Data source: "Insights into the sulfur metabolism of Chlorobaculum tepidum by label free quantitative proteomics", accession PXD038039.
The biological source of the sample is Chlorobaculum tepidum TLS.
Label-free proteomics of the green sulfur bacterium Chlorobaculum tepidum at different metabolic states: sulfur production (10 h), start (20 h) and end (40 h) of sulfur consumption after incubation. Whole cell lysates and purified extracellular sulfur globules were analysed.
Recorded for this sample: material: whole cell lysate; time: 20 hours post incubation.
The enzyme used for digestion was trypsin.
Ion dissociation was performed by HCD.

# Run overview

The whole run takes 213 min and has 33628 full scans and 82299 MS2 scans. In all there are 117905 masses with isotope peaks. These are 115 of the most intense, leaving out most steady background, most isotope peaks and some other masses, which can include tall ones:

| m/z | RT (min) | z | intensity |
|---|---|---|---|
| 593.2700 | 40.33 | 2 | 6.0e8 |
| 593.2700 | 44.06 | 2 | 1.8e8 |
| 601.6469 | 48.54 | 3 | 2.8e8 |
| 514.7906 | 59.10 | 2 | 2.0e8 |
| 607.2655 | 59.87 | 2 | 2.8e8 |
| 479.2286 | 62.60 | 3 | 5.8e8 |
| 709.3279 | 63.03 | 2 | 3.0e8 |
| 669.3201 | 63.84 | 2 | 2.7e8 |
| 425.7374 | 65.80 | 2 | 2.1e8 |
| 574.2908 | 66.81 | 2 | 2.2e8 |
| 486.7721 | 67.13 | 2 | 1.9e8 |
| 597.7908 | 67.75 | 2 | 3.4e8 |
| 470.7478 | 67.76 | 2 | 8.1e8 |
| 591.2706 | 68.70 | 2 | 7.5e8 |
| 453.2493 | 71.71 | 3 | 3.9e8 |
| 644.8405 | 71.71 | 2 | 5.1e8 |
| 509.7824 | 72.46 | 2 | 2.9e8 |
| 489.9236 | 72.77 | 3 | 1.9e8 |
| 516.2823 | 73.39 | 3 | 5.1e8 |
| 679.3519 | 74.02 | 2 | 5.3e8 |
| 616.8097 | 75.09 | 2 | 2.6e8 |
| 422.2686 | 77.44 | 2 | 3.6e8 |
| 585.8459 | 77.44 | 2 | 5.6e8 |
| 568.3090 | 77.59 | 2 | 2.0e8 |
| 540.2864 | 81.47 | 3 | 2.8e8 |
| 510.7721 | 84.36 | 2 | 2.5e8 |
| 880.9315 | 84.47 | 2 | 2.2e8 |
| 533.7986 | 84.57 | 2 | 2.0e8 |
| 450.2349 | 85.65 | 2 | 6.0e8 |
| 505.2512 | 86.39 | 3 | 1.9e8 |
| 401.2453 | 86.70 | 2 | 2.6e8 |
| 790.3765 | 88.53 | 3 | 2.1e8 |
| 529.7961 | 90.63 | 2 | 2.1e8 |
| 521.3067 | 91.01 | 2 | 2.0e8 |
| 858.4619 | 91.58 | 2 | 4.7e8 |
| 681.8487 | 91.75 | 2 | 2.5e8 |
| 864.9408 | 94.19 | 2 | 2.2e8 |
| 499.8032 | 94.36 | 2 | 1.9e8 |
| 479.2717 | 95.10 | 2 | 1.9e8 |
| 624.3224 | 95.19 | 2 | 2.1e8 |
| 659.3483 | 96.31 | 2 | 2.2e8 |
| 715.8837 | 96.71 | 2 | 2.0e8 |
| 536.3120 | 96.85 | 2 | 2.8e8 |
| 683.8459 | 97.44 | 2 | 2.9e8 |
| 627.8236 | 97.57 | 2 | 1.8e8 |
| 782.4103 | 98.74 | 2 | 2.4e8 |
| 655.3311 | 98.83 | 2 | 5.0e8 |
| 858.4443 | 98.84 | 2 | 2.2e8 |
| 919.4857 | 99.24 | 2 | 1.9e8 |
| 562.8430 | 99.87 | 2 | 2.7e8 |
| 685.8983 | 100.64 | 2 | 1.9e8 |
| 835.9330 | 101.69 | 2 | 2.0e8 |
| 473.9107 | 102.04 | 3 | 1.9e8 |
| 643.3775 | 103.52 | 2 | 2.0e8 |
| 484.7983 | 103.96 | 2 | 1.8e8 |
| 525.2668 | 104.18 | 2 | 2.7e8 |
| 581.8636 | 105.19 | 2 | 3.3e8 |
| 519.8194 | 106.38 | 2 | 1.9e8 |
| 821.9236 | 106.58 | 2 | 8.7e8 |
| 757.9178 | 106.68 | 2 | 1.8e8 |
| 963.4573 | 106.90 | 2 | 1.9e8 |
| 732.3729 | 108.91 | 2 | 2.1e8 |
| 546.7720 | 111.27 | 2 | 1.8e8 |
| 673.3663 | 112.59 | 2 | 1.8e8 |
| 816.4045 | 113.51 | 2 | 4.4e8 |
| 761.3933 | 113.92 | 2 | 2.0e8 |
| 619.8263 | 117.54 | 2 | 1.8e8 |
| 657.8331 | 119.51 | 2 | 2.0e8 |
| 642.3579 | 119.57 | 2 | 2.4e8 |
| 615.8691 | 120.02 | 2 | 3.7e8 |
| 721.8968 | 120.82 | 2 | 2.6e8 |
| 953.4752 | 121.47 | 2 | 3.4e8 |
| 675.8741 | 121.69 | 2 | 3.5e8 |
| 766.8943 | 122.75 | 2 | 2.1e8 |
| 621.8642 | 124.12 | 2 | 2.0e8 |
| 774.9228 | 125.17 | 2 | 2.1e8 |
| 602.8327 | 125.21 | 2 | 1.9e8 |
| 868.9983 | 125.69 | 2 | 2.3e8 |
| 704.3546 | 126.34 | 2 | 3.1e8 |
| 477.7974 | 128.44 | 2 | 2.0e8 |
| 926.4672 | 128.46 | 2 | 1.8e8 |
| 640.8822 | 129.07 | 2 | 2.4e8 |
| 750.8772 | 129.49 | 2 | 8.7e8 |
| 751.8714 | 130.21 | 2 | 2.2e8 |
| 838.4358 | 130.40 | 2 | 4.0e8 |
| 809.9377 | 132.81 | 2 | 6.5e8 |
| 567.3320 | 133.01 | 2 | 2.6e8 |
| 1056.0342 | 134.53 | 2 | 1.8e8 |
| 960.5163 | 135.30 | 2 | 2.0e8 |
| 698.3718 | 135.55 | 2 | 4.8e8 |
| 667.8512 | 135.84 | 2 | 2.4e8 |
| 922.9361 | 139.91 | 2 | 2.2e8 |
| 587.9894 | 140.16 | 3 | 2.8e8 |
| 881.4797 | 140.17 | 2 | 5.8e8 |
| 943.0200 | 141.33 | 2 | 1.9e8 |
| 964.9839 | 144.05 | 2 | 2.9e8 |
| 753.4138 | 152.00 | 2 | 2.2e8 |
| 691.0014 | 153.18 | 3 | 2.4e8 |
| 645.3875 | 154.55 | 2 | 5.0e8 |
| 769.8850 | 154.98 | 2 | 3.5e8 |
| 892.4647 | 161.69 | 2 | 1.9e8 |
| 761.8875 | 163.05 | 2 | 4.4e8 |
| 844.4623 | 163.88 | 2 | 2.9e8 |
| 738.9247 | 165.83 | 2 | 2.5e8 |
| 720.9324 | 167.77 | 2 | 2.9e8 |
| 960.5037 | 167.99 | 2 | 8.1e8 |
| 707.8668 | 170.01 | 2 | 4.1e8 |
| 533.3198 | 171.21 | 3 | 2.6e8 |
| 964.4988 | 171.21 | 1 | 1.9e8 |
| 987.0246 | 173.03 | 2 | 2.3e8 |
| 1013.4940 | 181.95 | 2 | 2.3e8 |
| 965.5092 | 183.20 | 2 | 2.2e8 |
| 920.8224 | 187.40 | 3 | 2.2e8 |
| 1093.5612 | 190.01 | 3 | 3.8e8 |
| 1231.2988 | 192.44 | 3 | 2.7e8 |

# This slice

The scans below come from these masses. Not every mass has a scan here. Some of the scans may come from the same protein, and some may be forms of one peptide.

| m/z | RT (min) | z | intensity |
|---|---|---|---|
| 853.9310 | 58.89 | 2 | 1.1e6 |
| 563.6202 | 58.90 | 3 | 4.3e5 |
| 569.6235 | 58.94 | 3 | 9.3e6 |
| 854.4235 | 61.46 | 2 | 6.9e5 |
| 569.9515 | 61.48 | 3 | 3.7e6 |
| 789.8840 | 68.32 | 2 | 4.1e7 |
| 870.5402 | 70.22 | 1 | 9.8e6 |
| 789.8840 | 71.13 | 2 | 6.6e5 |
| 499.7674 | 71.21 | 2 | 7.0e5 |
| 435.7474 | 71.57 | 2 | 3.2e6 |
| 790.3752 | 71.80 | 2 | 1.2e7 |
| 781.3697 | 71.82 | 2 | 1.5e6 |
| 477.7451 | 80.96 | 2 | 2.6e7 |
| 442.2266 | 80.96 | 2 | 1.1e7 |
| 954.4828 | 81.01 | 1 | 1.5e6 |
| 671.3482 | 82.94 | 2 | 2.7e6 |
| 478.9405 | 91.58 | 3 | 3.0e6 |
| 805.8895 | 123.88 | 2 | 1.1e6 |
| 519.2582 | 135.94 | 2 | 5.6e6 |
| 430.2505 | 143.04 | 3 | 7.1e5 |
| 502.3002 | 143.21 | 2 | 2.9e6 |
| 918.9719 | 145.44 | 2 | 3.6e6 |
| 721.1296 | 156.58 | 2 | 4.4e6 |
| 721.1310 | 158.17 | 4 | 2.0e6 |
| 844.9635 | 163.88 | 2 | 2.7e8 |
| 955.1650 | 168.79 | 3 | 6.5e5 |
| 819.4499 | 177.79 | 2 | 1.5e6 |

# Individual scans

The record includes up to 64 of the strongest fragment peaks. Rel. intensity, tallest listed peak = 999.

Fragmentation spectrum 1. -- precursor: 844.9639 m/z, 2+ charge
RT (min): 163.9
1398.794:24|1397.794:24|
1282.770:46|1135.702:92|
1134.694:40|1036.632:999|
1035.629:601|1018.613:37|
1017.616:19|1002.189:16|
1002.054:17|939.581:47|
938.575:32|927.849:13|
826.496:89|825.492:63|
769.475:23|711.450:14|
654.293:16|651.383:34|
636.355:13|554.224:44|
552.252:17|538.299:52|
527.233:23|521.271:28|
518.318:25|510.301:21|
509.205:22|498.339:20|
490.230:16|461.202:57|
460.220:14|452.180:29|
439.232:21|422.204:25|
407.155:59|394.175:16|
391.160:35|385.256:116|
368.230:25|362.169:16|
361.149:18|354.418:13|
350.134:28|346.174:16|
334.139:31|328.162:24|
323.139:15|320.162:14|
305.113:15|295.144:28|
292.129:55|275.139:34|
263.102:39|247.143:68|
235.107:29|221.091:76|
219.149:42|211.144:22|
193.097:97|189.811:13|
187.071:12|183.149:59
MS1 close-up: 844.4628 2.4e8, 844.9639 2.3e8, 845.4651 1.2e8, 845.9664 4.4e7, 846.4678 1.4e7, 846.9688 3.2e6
Peak labels:
385.256: y3
498.339: y4
711.450: y6
825.492: y8
938.575: y9
1035.629: y10
518.318: y10^2
1134.694: y11
221.091: b2
292.129: b3
407.155: b4
554.224: b5
368.230: y3-NH3
193.097: a2
328.162: GGNV internal
334.139: ADF internal
350.134: YAD internal
362.169: DFV internal
439.232: PLGGN internal
538.299: PLGGNV internal
826.496: y8 isotope
939.581: y9 isotope
1036.632: y10 isotope
1135.702: y11 isotope
Sequences that fit:
* GYADFVPLGGNVIPLR selected as M+1: 0.90

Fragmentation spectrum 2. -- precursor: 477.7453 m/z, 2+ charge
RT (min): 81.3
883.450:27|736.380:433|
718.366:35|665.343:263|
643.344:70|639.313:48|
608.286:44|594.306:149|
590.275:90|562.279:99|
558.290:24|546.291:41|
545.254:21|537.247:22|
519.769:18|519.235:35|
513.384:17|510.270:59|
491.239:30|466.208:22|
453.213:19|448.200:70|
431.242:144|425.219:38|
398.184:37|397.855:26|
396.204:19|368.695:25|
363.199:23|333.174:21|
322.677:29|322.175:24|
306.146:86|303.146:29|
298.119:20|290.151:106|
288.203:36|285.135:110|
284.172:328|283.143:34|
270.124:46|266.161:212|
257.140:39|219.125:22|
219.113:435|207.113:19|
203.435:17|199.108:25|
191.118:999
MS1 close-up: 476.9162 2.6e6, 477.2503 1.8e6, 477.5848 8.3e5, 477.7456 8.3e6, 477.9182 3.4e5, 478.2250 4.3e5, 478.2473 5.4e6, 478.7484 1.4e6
Peak labels:
284.172: y2
431.242: y3
594.306: y4
665.343: y5
333.174: y5^2
736.380: y6
368.695: y6^2
883.450: y7
219.113: b2
290.151: b3
266.161: y2-H2O
191.118: a2
257.140: FH-CO internal
285.135: FH internal
306.146: AAY internal
448.200: YFH internal
453.213: FAAY internal
519.235: AYFH internal
Sequences that fit:
* AFAAYFHK: 0.99

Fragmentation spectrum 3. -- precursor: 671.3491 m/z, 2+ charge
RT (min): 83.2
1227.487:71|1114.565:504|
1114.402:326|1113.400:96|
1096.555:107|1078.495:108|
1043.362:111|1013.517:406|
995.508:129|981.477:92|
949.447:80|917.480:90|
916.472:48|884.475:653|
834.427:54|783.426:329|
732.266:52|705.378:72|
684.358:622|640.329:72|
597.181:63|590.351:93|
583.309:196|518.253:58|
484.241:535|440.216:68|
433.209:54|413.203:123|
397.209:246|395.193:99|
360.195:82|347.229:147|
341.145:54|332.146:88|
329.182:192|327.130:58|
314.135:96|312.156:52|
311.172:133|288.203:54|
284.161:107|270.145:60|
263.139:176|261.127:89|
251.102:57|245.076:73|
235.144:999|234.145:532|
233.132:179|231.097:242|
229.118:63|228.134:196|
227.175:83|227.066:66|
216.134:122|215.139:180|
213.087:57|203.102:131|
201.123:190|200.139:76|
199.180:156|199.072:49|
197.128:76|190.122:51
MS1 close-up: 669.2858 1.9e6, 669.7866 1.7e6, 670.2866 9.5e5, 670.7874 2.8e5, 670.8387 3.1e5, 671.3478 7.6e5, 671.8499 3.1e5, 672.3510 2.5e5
Peak labels:
234.145: y2
397.209: y3
484.241: y4
583.309: y5
684.358: y6
783.426: y7
884.475: y8
1013.517: y9
1114.565: y10
228.134: b3
329.182: b4
216.134: y2-H2O
995.508: y9-H2O
1096.555: y10-H2O
311.172: b4-H2O
440.216: b5-H2O
640.329: b7-H2O
200.139: a3
197.128: IT-H2O internal
201.123: TV internal
203.102: TE-CO internal
213.087: TE-H2O internal
215.139: IT internal
231.097: TE internal
251.102: SY internal
314.135: TET-H2O internal
332.146: TET internal
Sequences that fit:
* GGITETVTVSYSK: 0.99

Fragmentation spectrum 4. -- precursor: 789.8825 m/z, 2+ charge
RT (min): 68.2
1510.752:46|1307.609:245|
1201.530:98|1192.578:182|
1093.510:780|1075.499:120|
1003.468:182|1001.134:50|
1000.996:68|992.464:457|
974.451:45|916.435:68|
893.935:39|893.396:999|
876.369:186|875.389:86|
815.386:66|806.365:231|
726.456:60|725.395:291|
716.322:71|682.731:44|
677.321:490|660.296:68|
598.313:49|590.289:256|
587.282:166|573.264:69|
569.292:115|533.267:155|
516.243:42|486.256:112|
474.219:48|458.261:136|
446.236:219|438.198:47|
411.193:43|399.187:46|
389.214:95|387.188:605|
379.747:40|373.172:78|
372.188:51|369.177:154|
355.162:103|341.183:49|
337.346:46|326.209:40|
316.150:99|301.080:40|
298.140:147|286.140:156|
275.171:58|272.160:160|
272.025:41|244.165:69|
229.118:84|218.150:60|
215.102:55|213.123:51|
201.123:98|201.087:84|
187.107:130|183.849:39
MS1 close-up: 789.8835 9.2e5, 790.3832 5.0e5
Peak labels:
218.150: y2
275.171: y3
389.214: y4
446.236: y5
533.267: y6
590.289: y7
677.321: y8
806.365: y9
893.396: y10
992.464: y11
1093.510: y12
1192.578: y13
1307.609: y14
272.160: b3
387.188: b4
486.256: b5
201.123: y2-NH3
372.188: y4-NH3
516.243: y6-NH3
573.264: y7-NH3
660.296: y8-NH3
875.389: y10-H2O
876.369: y10-NH3
438.198: y10-H2O^2
974.451: y11-H2O
1075.499: y12-H2O
369.177: b4-H2O
569.292: b6-H2O
244.165: a3
458.261: a5
187.107: VS internal
215.102: DV internal
229.118: ID internal
286.140: GID internal
298.140: DVT-H2O internal
316.150: DVT internal
Sequences that fit:
* TGIDVTVSESGSGNGAK: 0.99

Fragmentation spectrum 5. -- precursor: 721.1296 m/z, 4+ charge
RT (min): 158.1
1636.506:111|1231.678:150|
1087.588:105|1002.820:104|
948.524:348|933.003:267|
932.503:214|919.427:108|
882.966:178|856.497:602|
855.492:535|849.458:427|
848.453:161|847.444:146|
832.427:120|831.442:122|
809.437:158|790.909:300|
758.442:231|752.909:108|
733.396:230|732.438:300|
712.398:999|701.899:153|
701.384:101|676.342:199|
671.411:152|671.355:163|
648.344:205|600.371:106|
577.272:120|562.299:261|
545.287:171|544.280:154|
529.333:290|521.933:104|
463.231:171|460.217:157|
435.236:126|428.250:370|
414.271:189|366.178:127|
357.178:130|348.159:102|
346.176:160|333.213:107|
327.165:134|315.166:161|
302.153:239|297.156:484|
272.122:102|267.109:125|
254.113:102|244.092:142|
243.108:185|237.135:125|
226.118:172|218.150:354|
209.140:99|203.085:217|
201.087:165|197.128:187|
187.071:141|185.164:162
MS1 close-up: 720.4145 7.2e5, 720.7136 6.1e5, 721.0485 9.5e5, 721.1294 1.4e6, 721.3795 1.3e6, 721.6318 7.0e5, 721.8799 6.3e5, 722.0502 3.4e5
Peak labels:
218.150: y2
414.271: y4
712.398: y7
849.458: y8
948.524: y9
648.344: y12^2
733.396: y14^2
790.909: y15^2
847.444: y16^2
882.966: y17^2
932.503: y18^2
187.071: b2
244.092: b3
919.427: b9
460.217: b9^2
831.442: y8-H2O
832.427: y8-NH3
1231.678: y12-CH4SO
272.122: N[Deamidated]GV internal
348.159: LSM[Oxidation] internal
357.178: ALDG internal
366.178: VEH internal
463.231: PVEH internal
562.299: PVEHV internal
933.003: y18^2 isotope
Sequences that fit:
* AN[Deamidated]GVNPVEHVVALDGLSM[Oxidation]IVHPSNPVAK: 0.95

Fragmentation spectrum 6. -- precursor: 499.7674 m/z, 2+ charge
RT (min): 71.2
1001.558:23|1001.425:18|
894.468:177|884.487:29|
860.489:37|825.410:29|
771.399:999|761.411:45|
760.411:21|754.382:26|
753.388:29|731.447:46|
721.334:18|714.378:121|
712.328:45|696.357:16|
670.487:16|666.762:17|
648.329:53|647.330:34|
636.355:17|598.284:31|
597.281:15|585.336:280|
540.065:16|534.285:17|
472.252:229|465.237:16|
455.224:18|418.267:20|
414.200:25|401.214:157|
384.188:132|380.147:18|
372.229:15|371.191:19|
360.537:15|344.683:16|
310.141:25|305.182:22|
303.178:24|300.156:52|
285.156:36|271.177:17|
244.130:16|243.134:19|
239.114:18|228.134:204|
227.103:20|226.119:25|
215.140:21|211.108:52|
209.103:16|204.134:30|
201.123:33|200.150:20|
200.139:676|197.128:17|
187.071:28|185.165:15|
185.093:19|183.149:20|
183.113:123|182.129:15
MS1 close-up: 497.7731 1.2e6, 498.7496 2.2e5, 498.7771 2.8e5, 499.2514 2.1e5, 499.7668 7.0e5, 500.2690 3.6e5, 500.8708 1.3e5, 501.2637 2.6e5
Peak labels:
401.214: y3
472.252: y4
585.336: y5
714.378: y6
771.399: y7
884.487: y8
228.134: b2
285.156: b3
414.200: b4
384.188: y3-NH3
455.224: y4-NH3
753.388: y7-H2O
211.108: b2-NH3
200.139: a2
187.071: GE internal
215.140: EL-CO internal
227.103: PE internal
243.134: EL internal
300.156: LGE internal
371.191: GELA internal
Sequences that fit:
* NLGELAPER: 0.99

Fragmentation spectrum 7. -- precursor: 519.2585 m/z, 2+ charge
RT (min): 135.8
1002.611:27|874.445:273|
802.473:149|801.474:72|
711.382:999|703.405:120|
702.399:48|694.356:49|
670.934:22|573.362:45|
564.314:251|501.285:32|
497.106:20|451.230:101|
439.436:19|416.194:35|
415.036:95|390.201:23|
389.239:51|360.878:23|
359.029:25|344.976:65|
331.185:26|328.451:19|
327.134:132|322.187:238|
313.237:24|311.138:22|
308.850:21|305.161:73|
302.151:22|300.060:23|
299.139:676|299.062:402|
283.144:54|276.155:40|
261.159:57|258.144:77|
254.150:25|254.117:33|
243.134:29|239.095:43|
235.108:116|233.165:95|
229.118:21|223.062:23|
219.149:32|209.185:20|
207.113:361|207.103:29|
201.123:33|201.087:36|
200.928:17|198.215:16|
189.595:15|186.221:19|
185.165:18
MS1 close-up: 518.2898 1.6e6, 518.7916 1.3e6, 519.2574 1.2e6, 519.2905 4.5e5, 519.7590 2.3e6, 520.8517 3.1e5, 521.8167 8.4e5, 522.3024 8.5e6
Peak labels:
322.187: y2
451.230: y3
564.314: y4
711.382: y5
874.445: y6
327.134: b2
305.161: y2-NH3
694.356: y5-NH3
299.139: a2
233.165: FL-CO internal
243.134: LE internal
261.159: FL internal
283.144: YF-CO internal
311.138: YF internal
390.201: FLE internal
Sequences that fit:
* YYFLEFR: 0.99
Probably co-isolated: SFVEALLEK [z=2] - b2 235.108, y2 276.155, y3 389.239, y5 573.362, y6 702.399, y7 801.474

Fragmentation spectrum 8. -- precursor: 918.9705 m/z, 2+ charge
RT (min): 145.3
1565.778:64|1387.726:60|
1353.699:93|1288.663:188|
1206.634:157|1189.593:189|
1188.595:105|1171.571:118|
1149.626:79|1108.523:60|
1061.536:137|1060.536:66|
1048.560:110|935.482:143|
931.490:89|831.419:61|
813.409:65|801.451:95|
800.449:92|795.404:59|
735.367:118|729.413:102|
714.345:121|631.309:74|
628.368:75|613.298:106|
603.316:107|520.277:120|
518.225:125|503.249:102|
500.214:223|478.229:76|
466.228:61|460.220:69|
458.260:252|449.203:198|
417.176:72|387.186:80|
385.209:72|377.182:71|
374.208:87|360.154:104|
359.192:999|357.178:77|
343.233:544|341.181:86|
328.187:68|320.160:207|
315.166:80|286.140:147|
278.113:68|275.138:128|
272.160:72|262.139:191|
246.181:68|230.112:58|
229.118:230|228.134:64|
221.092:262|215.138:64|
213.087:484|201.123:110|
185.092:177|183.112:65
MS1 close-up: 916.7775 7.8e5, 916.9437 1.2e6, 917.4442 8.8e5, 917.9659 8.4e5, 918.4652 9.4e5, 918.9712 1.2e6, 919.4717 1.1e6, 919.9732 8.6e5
Peak labels:
262.139: y2
359.192: y3
458.260: y4
735.367: y6
935.482: y8
1048.560: y9
1206.634: y11
1353.699: y12
1565.778: y14
272.160: b3
631.309: b6
341.181: y3-H2O
603.316: y5-H2O
831.419: y15-NH3^2
466.228: b5-H2O
613.298: b6-H2O
315.166: TVN internal
360.154: PDF internal
377.182: VNY internal
417.176: PDFG internal
478.229: TVNY internal
518.225: PDFGT internal
Sequences that fit:
* TGLPDFGTITVNYVPDK: 0.99
Probably co-isolated: YGVEVVQEMATGIDPVK [z=2] - b2 221.092, y2 246.181, b3 320.160, y3 343.233, b4 449.203, y6 628.368, y7 729.413, y8 800.449, y9 931.490, y10 1060.536, y11 1188.595

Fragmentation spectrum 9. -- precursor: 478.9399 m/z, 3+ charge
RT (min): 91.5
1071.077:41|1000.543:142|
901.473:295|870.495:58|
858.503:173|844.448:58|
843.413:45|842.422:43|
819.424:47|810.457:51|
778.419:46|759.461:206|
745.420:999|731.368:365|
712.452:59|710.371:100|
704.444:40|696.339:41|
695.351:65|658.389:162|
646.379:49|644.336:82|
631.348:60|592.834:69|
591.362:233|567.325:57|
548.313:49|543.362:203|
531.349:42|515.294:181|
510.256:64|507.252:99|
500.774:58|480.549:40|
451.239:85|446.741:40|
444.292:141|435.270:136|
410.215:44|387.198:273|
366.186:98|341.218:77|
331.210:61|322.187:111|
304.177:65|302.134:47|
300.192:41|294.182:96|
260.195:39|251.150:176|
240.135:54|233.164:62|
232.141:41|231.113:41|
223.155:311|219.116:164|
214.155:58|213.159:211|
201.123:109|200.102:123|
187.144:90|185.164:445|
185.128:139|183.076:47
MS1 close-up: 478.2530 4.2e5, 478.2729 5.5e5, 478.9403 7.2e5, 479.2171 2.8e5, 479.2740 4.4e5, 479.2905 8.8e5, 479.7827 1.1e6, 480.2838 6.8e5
Peak labels:
387.198: y3
515.294: y4
644.336: y5
731.368: y6
366.186: y6^2
844.448: y7
901.473: y8
451.239: y8^2
1000.543: y9
500.774: y9^2
592.834: y11^2
251.150: b2
322.187: b3
435.270: b4
591.362: b6
704.444: b7
548.313: y10-H2O^2
304.177: b3-H2O
223.155: a2
341.218: AIVG internal
Sequences that fit:
* HIAIVGISEKPDR: 0.99
Probably co-isolated: VLSDVIVGR [z=2] - b2 213.159, y2 232.141, b3 300.192, y3 331.210, y4 444.292, y5 543.362, y6 658.389, y7 745.420, y8 858.503

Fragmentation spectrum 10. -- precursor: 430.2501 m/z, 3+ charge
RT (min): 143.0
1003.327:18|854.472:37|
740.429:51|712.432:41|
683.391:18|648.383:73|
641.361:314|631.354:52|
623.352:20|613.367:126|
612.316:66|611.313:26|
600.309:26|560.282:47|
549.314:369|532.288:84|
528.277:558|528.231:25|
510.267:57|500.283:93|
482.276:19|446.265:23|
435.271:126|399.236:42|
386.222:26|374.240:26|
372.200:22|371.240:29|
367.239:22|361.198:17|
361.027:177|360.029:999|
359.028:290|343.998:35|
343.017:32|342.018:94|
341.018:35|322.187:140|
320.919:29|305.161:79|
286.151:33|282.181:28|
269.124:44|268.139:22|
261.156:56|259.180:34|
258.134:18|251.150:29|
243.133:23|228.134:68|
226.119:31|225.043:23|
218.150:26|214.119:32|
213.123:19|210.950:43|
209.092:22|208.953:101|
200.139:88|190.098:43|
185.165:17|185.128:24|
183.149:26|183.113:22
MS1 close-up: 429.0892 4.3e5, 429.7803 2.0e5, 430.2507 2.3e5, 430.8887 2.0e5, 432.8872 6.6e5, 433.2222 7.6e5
Peak labels:
322.187: y2
435.271: y3
549.314: y4
648.383: y5
286.151: b2
399.236: b3
528.277: b4
641.361: b5
740.429: b6
854.472: b7
305.161: y2-NH3
532.288: y4-NH3
631.354: y5-NH3
268.139: b2-H2O
269.124: b2-NH3
510.267: b4-H2O
623.352: b5-H2O
371.240: a3
500.283: a4
613.367: a5
712.432: a6
200.139: NI-CO internal
214.119: VN internal
228.134: NI internal
243.133: IE internal
Sequences that fit:
* ERIEIVNIFR: 0.99

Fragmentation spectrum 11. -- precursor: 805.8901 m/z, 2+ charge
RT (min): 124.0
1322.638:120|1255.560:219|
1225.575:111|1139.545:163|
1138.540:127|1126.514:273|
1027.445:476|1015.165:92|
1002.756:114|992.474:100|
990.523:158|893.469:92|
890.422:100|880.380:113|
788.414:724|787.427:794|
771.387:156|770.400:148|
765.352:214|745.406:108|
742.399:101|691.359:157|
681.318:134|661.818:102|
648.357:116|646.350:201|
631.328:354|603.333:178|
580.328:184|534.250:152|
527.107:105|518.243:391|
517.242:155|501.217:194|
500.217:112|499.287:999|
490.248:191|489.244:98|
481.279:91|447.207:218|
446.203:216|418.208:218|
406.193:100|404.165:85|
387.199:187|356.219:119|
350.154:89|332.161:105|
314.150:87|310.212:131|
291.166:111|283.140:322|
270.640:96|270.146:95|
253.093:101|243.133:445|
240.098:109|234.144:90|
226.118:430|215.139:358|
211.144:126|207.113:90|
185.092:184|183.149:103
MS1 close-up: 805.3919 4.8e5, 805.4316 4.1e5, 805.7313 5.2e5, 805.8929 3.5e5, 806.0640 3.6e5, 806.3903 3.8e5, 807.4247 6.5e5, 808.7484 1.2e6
Peak labels:
387.199: y3
765.352: y6
880.380: y7
1027.445: y8
1126.514: y9
1255.560: y10
243.133: b2
356.219: b3
215.139: a2
Sequences that fit:
* EIIEVFDNTYPDR: 0.98
Probably co-isolated: SSLPSFTDEFPPASK [z=2] - y2 234.144, y5 499.287, y8 890.422, y10 1138.540, y11 1225.575

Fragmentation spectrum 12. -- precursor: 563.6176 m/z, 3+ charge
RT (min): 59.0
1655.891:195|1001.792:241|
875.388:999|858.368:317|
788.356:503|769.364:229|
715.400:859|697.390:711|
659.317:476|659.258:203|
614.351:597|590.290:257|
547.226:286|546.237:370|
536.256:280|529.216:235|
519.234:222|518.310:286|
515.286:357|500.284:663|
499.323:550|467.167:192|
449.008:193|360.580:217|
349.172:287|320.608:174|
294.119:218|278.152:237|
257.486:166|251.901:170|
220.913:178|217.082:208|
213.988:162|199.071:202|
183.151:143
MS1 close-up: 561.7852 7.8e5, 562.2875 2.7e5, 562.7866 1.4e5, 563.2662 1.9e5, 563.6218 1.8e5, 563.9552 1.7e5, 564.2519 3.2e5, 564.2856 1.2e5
Peak labels:
590.290: y7
659.317: y8
788.356: y9
875.388: y10
515.286: b5
614.351: b6
715.400: b7
858.368: y10-NH3
697.390: b7-H2O
199.071: ES[Dehydrated] internal
217.082: SE internal
Sequences that fit:
* KTGIDVTVSES[Dehydrated]GSGNGAK: 0.40

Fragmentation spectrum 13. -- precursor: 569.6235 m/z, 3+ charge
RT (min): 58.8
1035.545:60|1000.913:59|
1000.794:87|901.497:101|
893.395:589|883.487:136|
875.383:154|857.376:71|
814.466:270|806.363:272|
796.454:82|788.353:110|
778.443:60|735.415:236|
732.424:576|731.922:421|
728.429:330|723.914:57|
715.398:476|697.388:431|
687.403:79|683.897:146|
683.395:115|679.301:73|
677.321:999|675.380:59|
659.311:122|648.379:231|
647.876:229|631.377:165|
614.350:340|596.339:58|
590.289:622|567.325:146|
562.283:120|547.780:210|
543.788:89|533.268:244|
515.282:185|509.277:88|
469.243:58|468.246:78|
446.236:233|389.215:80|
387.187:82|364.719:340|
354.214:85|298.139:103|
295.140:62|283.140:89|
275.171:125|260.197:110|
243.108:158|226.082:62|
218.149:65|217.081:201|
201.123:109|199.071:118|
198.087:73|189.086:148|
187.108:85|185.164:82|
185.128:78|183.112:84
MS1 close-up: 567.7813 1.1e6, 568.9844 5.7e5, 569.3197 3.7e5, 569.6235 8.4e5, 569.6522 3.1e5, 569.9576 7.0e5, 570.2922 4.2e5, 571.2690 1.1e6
Compared with scan 4, the neutral mass is about 128.10 Da heavier. Shared peaks include that scan's y3, y4, y5, y6, y7, y8, y9 and y10. Shifted by that mass: that scan's b4 to 515.282 (b5 here), b5 to 614.350 (b6 here).
Peak labels:
218.149: y2
275.171: y3
389.215: y4
446.236: y5
533.268: y6
590.289: y7
677.321: y8
806.363: y9
893.395: y10
515.282: b5
614.350: b6
715.398: b7
814.466: b8
901.497: b9
201.123: y2-NH3
659.311: y8-H2O
788.353: y9-H2O
875.383: y10-H2O
596.339: b6-H2O
697.388: b7-H2O
796.454: b8-H2O
883.487: b9-H2O
687.403: a7
187.108: VS internal
189.086: SE-CO internal
199.071: SE-H2O internal
217.081: SE internal
243.108: NGA internal
387.187: TGID internal
Sequences that fit:
* KTGIDVTVSESGSGNGAK: 0.99

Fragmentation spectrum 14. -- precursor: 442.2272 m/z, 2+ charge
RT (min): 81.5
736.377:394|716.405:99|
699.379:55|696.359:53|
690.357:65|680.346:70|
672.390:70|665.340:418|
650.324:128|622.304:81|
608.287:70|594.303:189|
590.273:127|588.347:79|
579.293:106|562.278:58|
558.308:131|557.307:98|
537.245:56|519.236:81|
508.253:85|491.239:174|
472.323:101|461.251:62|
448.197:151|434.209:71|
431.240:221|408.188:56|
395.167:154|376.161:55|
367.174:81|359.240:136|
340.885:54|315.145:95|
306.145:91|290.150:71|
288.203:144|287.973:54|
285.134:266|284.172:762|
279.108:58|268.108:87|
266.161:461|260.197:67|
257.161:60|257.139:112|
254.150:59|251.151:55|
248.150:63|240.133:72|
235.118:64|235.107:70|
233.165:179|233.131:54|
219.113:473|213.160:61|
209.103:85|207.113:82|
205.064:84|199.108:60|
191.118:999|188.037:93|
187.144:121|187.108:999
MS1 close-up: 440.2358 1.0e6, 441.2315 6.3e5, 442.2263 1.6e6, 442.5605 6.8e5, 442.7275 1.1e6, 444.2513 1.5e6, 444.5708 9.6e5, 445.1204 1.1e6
Against scan 2, this peptide measures about 71.04 Da lighter. The two peak together, so the shorter may have broken off the longer in the ion source. Recurring here: scan 2's y2, y3, y4, y5 and y6. Moved by the same mass: that scan's b3 to 219.113 (b2 here).
Peak labels:
284.172: y2
431.240: y3
594.303: y4
665.340: y5
736.377: y6
219.113: b2
290.150: b3
266.161: y2-H2O
191.118: a2
306.145: AAY internal
448.197: YFH internal
519.236: AYFH internal
Sequences that fit:
* FAAYFHK: 0.98

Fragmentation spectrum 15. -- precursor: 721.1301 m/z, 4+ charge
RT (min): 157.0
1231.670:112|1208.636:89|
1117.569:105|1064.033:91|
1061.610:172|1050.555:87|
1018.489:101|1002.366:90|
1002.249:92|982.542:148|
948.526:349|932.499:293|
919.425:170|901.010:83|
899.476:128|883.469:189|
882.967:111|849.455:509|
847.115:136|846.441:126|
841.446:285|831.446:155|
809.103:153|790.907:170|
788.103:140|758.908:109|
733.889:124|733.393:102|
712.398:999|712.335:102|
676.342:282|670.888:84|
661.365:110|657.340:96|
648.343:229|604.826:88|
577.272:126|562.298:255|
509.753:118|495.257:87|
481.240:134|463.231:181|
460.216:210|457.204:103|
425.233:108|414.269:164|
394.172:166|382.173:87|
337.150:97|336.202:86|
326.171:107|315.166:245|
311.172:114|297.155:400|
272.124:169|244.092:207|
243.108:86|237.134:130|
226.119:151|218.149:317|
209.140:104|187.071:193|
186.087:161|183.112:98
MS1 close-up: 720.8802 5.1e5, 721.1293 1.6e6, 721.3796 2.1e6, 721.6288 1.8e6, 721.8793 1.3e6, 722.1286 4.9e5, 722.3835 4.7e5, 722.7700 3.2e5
Same precursor as scan 5. Shared peaks include scan 5's y7, y8, y9, y12^2, y14^2, y15^2, y17^2 and y18^2.
Peak labels:
218.149: y2
414.269: y4
712.398: y7
849.455: y8
425.233: y8^2
948.526: y9
1061.610: y10
1208.636: y11
604.826: y11^2
648.343: y12^2
733.393: y14^2
790.907: y15^2
882.967: y17^2
932.499: y18^2
809.103: y23^3
847.115: y24^3
187.071: b2
244.092: b3
457.204: b5
919.425: b9
460.216: b9^2
1018.489: b10
509.753: b10^2
1117.569: b11
831.446: y8-H2O
1231.670: y12-CH4SO
758.908: y15-CH4SO^2
209.140: HV-CO internal
237.134: HV internal
272.124: N[Deamidated]GV internal
311.172: VNP internal
326.171: PVE internal
336.202: HVV internal
463.231: PVEH internal
495.257: PSNPV internal
562.298: PVEHV internal
661.365: PVEHVV internal
733.889: y14^2 isotope
883.469: y17^2 isotope
Sequences that fit:
* AN[Deamidated]GVNPVEHVVALDGLSM[Oxidation]IVHPSNPVAK: 0.80
* ANGVN[Deamidated]PVEHVVALDGLSM[Oxidation]IVHPSNPVAK: 0.15
The peaks do not settle the modification site.

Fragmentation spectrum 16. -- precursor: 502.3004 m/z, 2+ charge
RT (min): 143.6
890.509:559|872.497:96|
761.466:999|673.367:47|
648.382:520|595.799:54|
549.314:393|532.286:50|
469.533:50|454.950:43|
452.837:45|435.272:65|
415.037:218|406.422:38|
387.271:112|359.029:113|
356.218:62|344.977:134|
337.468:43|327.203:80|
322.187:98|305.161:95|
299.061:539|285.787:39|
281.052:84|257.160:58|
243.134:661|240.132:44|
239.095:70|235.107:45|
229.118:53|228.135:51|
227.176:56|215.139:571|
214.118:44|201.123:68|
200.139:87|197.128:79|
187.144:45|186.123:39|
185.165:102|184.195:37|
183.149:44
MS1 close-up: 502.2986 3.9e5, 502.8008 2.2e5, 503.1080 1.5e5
Compared with scan 10, this peptide measures about 285.14 Da lighter. Shared peaks include scan 10's y2, y3, y4 and y5. Shifted by that mass: scan 10's b4 to 243.134 (b2 here), b5 to 356.218 (b3 here).
Peak labels:
322.187: y2
435.272: y3
549.314: y4
648.382: y5
761.466: y6
890.509: y7
243.134: b2
356.218: b3
305.161: y2-NH3
532.286: y4-NH3
872.497: y7-H2O
215.139: a2
186.123: VN-CO internal
200.139: NI-CO internal
214.118: VN internal
228.135: NI internal
327.203: IVN internal
Sequences that fit:
* IEIVNIFR: 0.99

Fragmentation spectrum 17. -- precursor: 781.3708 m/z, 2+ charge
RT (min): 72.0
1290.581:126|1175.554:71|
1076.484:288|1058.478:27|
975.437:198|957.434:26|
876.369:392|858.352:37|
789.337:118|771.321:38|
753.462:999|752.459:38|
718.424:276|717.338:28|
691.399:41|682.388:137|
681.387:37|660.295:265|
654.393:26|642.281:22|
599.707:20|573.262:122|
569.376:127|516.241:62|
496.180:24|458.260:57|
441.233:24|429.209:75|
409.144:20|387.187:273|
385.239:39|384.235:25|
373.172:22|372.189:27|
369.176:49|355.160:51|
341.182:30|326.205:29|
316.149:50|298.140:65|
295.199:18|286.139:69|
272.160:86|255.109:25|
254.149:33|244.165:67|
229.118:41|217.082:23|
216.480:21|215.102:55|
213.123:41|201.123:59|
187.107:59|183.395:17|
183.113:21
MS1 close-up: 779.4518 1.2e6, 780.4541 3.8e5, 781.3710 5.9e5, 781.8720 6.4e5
Relative to scan 4, this peptide measures about 17.02 Da lighter. Shared peaks include that scan's b3 and b4. Shifted by that mass: that scan's y4 to 372.189, y5 to 429.209, y6 to 516.241, y7 to 573.262, y8 to 660.295.
Peak labels:
372.189: y4
429.209: y5
516.241: y6
573.262: y7
660.295: y8
789.337: y9
876.369: y10
975.437: y11
1076.484: y12
1175.554: y13
1290.581: y14
272.160: b3
387.187: b4
201.123: y2-NH3
355.160: y4-NH3
642.281: y8-H2O
771.321: y9-H2O
858.352: y10-H2O
957.434: y11-H2O
1058.478: y12-H2O
254.149: b3-H2O
369.176: b4-H2O
244.165: a3
187.107: VS internal
215.102: DV internal
217.082: SE internal
229.118: ID internal
286.139: GID internal
298.140: DVT-H2O internal
316.149: DVT internal
Sequences that fit:
* TGIDVTVSESGSGN[Ammonia-loss]GAK: 0.55

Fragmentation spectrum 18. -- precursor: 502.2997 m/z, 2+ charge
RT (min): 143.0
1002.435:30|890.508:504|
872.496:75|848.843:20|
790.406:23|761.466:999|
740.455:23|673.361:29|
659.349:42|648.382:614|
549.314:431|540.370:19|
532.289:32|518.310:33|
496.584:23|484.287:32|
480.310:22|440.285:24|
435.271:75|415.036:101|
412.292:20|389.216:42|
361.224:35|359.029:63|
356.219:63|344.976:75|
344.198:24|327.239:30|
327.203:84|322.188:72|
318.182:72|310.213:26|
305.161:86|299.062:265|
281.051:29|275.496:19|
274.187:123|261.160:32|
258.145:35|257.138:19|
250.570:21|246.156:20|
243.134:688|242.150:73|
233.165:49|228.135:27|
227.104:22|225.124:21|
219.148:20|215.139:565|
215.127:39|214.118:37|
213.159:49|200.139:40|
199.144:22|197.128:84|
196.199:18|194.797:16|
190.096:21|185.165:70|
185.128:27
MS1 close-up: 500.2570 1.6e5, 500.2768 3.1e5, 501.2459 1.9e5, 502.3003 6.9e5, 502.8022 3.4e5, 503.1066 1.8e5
The same precursor as scan 16. The peaks in common include that scan's b2, b3, y2, y3, y4, y5, y6 and y7.
Peak labels:
322.188: y2
435.271: y3
549.314: y4
648.382: y5
761.466: y6
890.508: y7
243.134: b2
356.219: b3
305.161: y2-NH3
532.289: y4-NH3
872.496: y7-H2O
225.124: b2-H2O
215.139: a2
185.165: IV-CO internal
200.139: NI-CO internal
213.159: IV internal
214.118: VN internal
228.135: NI internal
233.165: IF-CO internal
261.160: IF internal
327.203: IVN internal
440.285: IVNI internal
Sequences that fit:
* IEIVNIFR: 0.99

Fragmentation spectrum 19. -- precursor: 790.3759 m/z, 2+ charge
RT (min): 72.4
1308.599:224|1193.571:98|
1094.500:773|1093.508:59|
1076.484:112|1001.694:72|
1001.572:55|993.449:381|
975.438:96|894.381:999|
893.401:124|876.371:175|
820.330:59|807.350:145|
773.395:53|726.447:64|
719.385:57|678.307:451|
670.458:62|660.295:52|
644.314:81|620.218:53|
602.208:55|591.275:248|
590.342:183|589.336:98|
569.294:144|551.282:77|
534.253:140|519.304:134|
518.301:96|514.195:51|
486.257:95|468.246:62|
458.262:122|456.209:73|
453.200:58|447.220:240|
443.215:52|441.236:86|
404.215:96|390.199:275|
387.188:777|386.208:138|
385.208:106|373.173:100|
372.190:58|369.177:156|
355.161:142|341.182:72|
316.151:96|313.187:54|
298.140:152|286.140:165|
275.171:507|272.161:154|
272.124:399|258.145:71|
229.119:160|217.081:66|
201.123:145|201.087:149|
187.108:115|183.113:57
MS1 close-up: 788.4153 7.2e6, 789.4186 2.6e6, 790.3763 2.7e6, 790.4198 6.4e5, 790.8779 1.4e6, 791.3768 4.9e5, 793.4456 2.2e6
Against scan 4, the neutral mass is about 0.99 Da heavier. The peaks in common include that scan's b3, b4, b5 and y3. Shifted by that mass: scan 4's y4 to 390.199, y5 to 447.220, y6 to 534.253, y7 to 591.275, y8 to 678.307.
Peak labels:
275.171: y3
390.199: y4
447.220: y5
534.253: y6
591.275: y7
678.307: y8
807.350: y9
894.381: y10
993.449: y11
1094.500: y12
1193.571: y13
1308.599: y14
272.161: b3
387.188: b4
486.257: b5
201.123: y2-NH3
258.145: y3-NH3
372.190: y4-H2O
373.173: y4-NH3
660.295: y8-H2O
876.371: y10-H2O
975.438: y11-H2O
1076.484: y12-H2O
369.177: b4-H2O
468.246: b5-H2O
569.294: b6-H2O
458.262: a5
187.108: VS internal
217.081: SE internal
229.119: ID internal
286.140: GID internal
298.140: DVT-H2O internal
316.151: DVT internal
385.208: GIDV internal
Sequences that fit:
* TGIDVTVSESGSGN[Deamidated]GAK: 0.99

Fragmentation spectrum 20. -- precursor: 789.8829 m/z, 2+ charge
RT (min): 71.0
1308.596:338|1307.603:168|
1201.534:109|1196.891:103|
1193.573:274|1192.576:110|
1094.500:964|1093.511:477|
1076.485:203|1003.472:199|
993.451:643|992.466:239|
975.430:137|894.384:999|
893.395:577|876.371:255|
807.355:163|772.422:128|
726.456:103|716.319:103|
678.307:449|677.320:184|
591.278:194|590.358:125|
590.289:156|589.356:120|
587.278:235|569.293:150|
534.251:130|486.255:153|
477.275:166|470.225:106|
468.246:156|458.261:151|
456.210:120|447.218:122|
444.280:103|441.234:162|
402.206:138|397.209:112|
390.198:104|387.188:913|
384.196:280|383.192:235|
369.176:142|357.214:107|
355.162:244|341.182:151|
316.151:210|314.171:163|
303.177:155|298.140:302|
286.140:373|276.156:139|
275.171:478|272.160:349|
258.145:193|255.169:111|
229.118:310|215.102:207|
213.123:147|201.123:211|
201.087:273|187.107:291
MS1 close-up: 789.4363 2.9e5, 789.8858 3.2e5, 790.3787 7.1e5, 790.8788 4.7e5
Same precursor as scan 4, but 3 min later. Recurring here: that scan's y3, y7, y8, y10, y11, y12, y13 and y14.
Peak labels:
275.171: y3
590.289: y7
677.320: y8
893.395: y10
992.466: y11
1093.511: y12
1192.576: y13
1307.603: y14
272.160: b3
387.188: b4
486.255: b5
201.123: y2-NH3
258.145: y3-NH3
876.371: y10-NH3
975.430: y11-NH3
1076.485: y12-NH3
369.176: b4-H2O
468.246: b5-H2O
569.293: b6-H2O
458.261: a5
286.140: GID internal
298.140: DVT-H2O internal
316.151: DVT internal
Sequences that fit:
* TGIDVTVSESGSGNGAK: 0.99

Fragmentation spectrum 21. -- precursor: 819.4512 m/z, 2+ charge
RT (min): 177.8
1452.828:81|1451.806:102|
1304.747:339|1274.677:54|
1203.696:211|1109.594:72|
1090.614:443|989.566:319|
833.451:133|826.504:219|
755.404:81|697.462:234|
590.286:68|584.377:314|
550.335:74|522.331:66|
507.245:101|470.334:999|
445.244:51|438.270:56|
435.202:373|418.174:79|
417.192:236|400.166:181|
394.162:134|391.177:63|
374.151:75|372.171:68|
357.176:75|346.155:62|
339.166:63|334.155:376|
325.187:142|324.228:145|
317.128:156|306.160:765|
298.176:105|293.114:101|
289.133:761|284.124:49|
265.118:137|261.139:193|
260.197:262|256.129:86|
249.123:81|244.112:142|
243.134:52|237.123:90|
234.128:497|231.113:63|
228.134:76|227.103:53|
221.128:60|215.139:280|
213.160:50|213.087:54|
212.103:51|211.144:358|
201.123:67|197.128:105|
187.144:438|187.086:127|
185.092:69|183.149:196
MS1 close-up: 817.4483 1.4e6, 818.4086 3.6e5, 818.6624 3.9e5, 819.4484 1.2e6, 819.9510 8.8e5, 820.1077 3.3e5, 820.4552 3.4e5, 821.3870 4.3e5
Peak labels:
260.197: y2
470.334: y4
584.377: y5
697.462: y6
826.504: y7
989.566: y8
1090.614: y9
1203.696: y10
1304.747: y11
1451.806: y12
334.155: b2
435.202: b3
417.192: b3-H2O
306.160: a2
183.149: PL-CO internal
187.144: TL-CO internal
197.128: TL-H2O internal
211.144: PL internal
212.103: NP internal
215.139: TL internal
221.128: FT-CO internal
228.134: LN internal
231.113: FT-H2O internal
237.123: TY-CO internal
243.134: EL internal
249.123: FT internal
265.118: TY internal
293.114: YE internal
324.228: PLL internal
325.187: LNP internal
339.166: ELN-H2O internal
357.176: ELN internal
394.162: TYE internal
438.270: LNPL internal
507.245: LTYE internal
Sequences that fit:
* WFTLTYELNPLLK: 0.99

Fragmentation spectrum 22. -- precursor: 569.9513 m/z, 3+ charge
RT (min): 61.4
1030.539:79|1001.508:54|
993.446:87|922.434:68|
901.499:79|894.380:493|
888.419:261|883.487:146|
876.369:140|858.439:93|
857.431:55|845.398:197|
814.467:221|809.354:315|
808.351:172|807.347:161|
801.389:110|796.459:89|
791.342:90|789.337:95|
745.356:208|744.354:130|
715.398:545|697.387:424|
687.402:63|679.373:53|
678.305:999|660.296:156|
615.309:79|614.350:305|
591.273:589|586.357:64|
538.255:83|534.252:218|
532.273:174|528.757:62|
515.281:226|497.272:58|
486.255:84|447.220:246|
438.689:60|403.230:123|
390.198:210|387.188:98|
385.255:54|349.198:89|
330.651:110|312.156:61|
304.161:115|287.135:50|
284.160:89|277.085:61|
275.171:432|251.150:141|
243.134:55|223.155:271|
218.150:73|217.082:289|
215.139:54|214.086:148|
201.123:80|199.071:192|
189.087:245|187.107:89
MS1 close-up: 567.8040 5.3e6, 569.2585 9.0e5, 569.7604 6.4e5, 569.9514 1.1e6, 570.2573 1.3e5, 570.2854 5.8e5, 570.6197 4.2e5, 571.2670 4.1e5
Compared with scan 13, this peptide measures about 0.98 Da heavier. Shared peaks include that scan's b5, b6, b7, b8, b9, y2 and y3. Shifted by that mass: that scan's y4 to 390.198, y5 to 447.220, y6 to 534.252, y7 to 591.273, y8 to 678.305.
Peak labels:
218.150: y2
275.171: y3
390.198: y4
447.220: y5
534.252: y6
591.273: y7
678.305: y8
807.347: y9
894.380: y10
993.446: y11
515.281: b5
614.350: b6
715.398: b7
814.467: b8
901.499: b9
1030.539: b10
201.123: y2-NH3
287.135: y7-H2O^2
660.296: y8-H2O
330.651: y8-H2O^2
789.337: y9-H2O
876.369: y10-H2O
438.689: y10-H2O^2
497.272: b5-H2O
697.387: b7-H2O
349.198: b7-H2O^2
796.459: b8-H2O
883.487: b9-H2O
586.357: a6
687.402: a7
187.107: VS internal
189.087: SE-CO internal
199.071: SE-H2O internal
217.082: SE internal
387.188: TGID internal
Sequences that fit:
* KTGIDVTVSESGSGN[Deamidated]GAK: 0.99

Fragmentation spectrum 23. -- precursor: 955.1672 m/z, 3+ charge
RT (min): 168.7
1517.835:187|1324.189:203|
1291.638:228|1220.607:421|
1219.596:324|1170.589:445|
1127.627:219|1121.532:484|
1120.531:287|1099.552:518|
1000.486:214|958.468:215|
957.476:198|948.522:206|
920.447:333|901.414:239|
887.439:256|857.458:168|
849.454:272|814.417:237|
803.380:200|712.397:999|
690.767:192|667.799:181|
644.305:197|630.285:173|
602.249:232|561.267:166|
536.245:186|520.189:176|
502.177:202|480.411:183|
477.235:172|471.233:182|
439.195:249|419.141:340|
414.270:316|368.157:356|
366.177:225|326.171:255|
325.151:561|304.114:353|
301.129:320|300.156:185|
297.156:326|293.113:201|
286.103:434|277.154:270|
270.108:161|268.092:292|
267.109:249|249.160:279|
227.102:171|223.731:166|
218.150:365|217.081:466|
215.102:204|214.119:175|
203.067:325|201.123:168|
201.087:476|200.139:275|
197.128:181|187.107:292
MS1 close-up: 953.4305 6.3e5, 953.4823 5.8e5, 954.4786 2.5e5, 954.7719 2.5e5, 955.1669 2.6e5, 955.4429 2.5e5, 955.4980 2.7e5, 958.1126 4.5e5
Peak labels:
218.150: y2
414.270: y4
712.397: y7
849.454: y8
948.522: y9
325.151: b4
439.195: b5
536.245: b6
901.414: b9
1000.486: b10
1099.552: b11
1170.589: b12
200.139: y2-H2O
201.123: y2-NH3
297.156: a4
300.156: ALD internal
326.171: PVE internal
366.177: VEH internal
368.157: N[Ammonia-loss]GVN internal
Sequences that fit:
* AN[Ammonia-loss]GVNPVEHVVALDGLSM[Oxidation]IVHPSNPVAK: 0.35

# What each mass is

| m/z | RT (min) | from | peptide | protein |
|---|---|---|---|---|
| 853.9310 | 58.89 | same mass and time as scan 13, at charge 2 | KTGIDVTVSESGSGNGAK | Phosphate-binding protein (Q8KDZ9) |
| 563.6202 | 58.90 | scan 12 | KTGIDVTVSES[Dehydrated]GSGNGAK (only a guess) | Phosphate-binding protein (Q8KDZ9), if the peptide is right |
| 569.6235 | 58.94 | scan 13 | KTGIDVTVSESGSGNGAK | Phosphate-binding protein (Q8KDZ9) |
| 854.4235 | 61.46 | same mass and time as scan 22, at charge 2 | KTGIDVTVSESGSGN[Deamidated]GAK | Phosphate-binding protein (Q8KDZ9) |
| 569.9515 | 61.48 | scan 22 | KTGIDVTVSESGSGN[Deamidated]GAK | Phosphate-binding protein (Q8KDZ9) |
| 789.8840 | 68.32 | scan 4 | TGIDVTVSESGSGNGAK | Phosphate-binding protein (Q8KDZ9) |
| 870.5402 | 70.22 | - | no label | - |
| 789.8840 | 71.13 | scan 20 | TGIDVTVSESGSGNGAK | Phosphate-binding protein (Q8KDZ9) |
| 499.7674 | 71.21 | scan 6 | NLGELAPER | Hydrolase, alpha/beta hydrolase fold family (Q8KD04) |
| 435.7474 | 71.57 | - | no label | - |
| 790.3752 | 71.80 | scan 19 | TGIDVTVSESGSGN[Deamidated]GAK | Phosphate-binding protein (Q8KDZ9) |
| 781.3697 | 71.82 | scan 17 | TGIDVTVSESGSGN[Ammonia-loss]GAK (uncertain) | Phosphate-binding protein (Q8KDZ9), if the peptide is right |
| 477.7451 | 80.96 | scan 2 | AFAAYFHK | Phosphate-binding protein (Q8KDZ9) |
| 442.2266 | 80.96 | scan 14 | FAAYFHK | Phosphate-binding protein (Q8KDZ9) |
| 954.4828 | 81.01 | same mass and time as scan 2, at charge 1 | AFAAYFHK | Phosphate-binding protein (Q8KDZ9) |
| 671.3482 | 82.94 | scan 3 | GGITETVTVSYSK | queF |
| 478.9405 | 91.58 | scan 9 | HIAIVGISEKPDR | CoA-binding domain-containing protein (Q8KCR9) |
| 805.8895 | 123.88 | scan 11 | EIIEVFDNTYPDR | queF |
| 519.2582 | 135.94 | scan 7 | YYFLEFR | queF |
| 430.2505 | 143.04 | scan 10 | ERIEIVNIFR | CoA-binding domain-containing protein (Q8KCR9) |
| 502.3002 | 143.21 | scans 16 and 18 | IEIVNIFR | CoA-binding domain-containing protein (Q8KCR9) |
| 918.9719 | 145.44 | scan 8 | TGLPDFGTITVNYVPDK | queF |
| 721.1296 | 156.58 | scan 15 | AN[Deamidated]GVNPVEHVVALDGLSM[Oxidation]IVHPSNPVAK (site uncertain) | Phosphate-binding protein (Q8KDZ9) |
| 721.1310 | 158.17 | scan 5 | AN[Deamidated]GVNPVEHVVALDGLSM[Oxidation]IVHPSNPVAK | Phosphate-binding protein (Q8KDZ9) |
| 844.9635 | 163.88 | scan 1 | GYADFVPLGGNVIPLR selected as M+1 | aspB |
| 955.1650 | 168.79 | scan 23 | AN[Ammonia-loss]GVNPVEHVVALDGLSM[Oxidation]IVHPSNPVAK (only a guess) | Phosphate-binding protein (Q8KDZ9), if the peptide is right |
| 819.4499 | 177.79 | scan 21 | WFTLTYELNPLLK | Hydrolase, alpha/beta hydrolase fold family (Q8KD04) |

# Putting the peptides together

- Scans 2, 4, 5, 13, 14, 15, 19, 20 and 22: 5 peptides of Phosphate-binding protein (CT0895, Q8KDZ9). These scans cover residues 42-67 and 93-120 of its 270 residues. Scans 12, 17 and 23 may belong here too.
- Scans 3, 7, 8 and 11: 4 peptides of NADPH-dependent 7-cyano-7-deazaguanine reductase (queF, Q9F719). These scans cover residues 4-16, 34-50, 60-66 and 102-114 of its 117 residues.
- Scans 6 and 21: 2 peptides of Hydrolase, alpha/beta hydrolase fold family (CT1253, Q8KD04). These scans cover residues 100-108 and 180-192 of its 277 residues.
- Scans 9, 10, 16 and 18: 3 peptides of CoA-binding domain-containing protein (CT1344, Q8KCR9). These scans cover residues 12-24 and 68-77 of its 134 residues.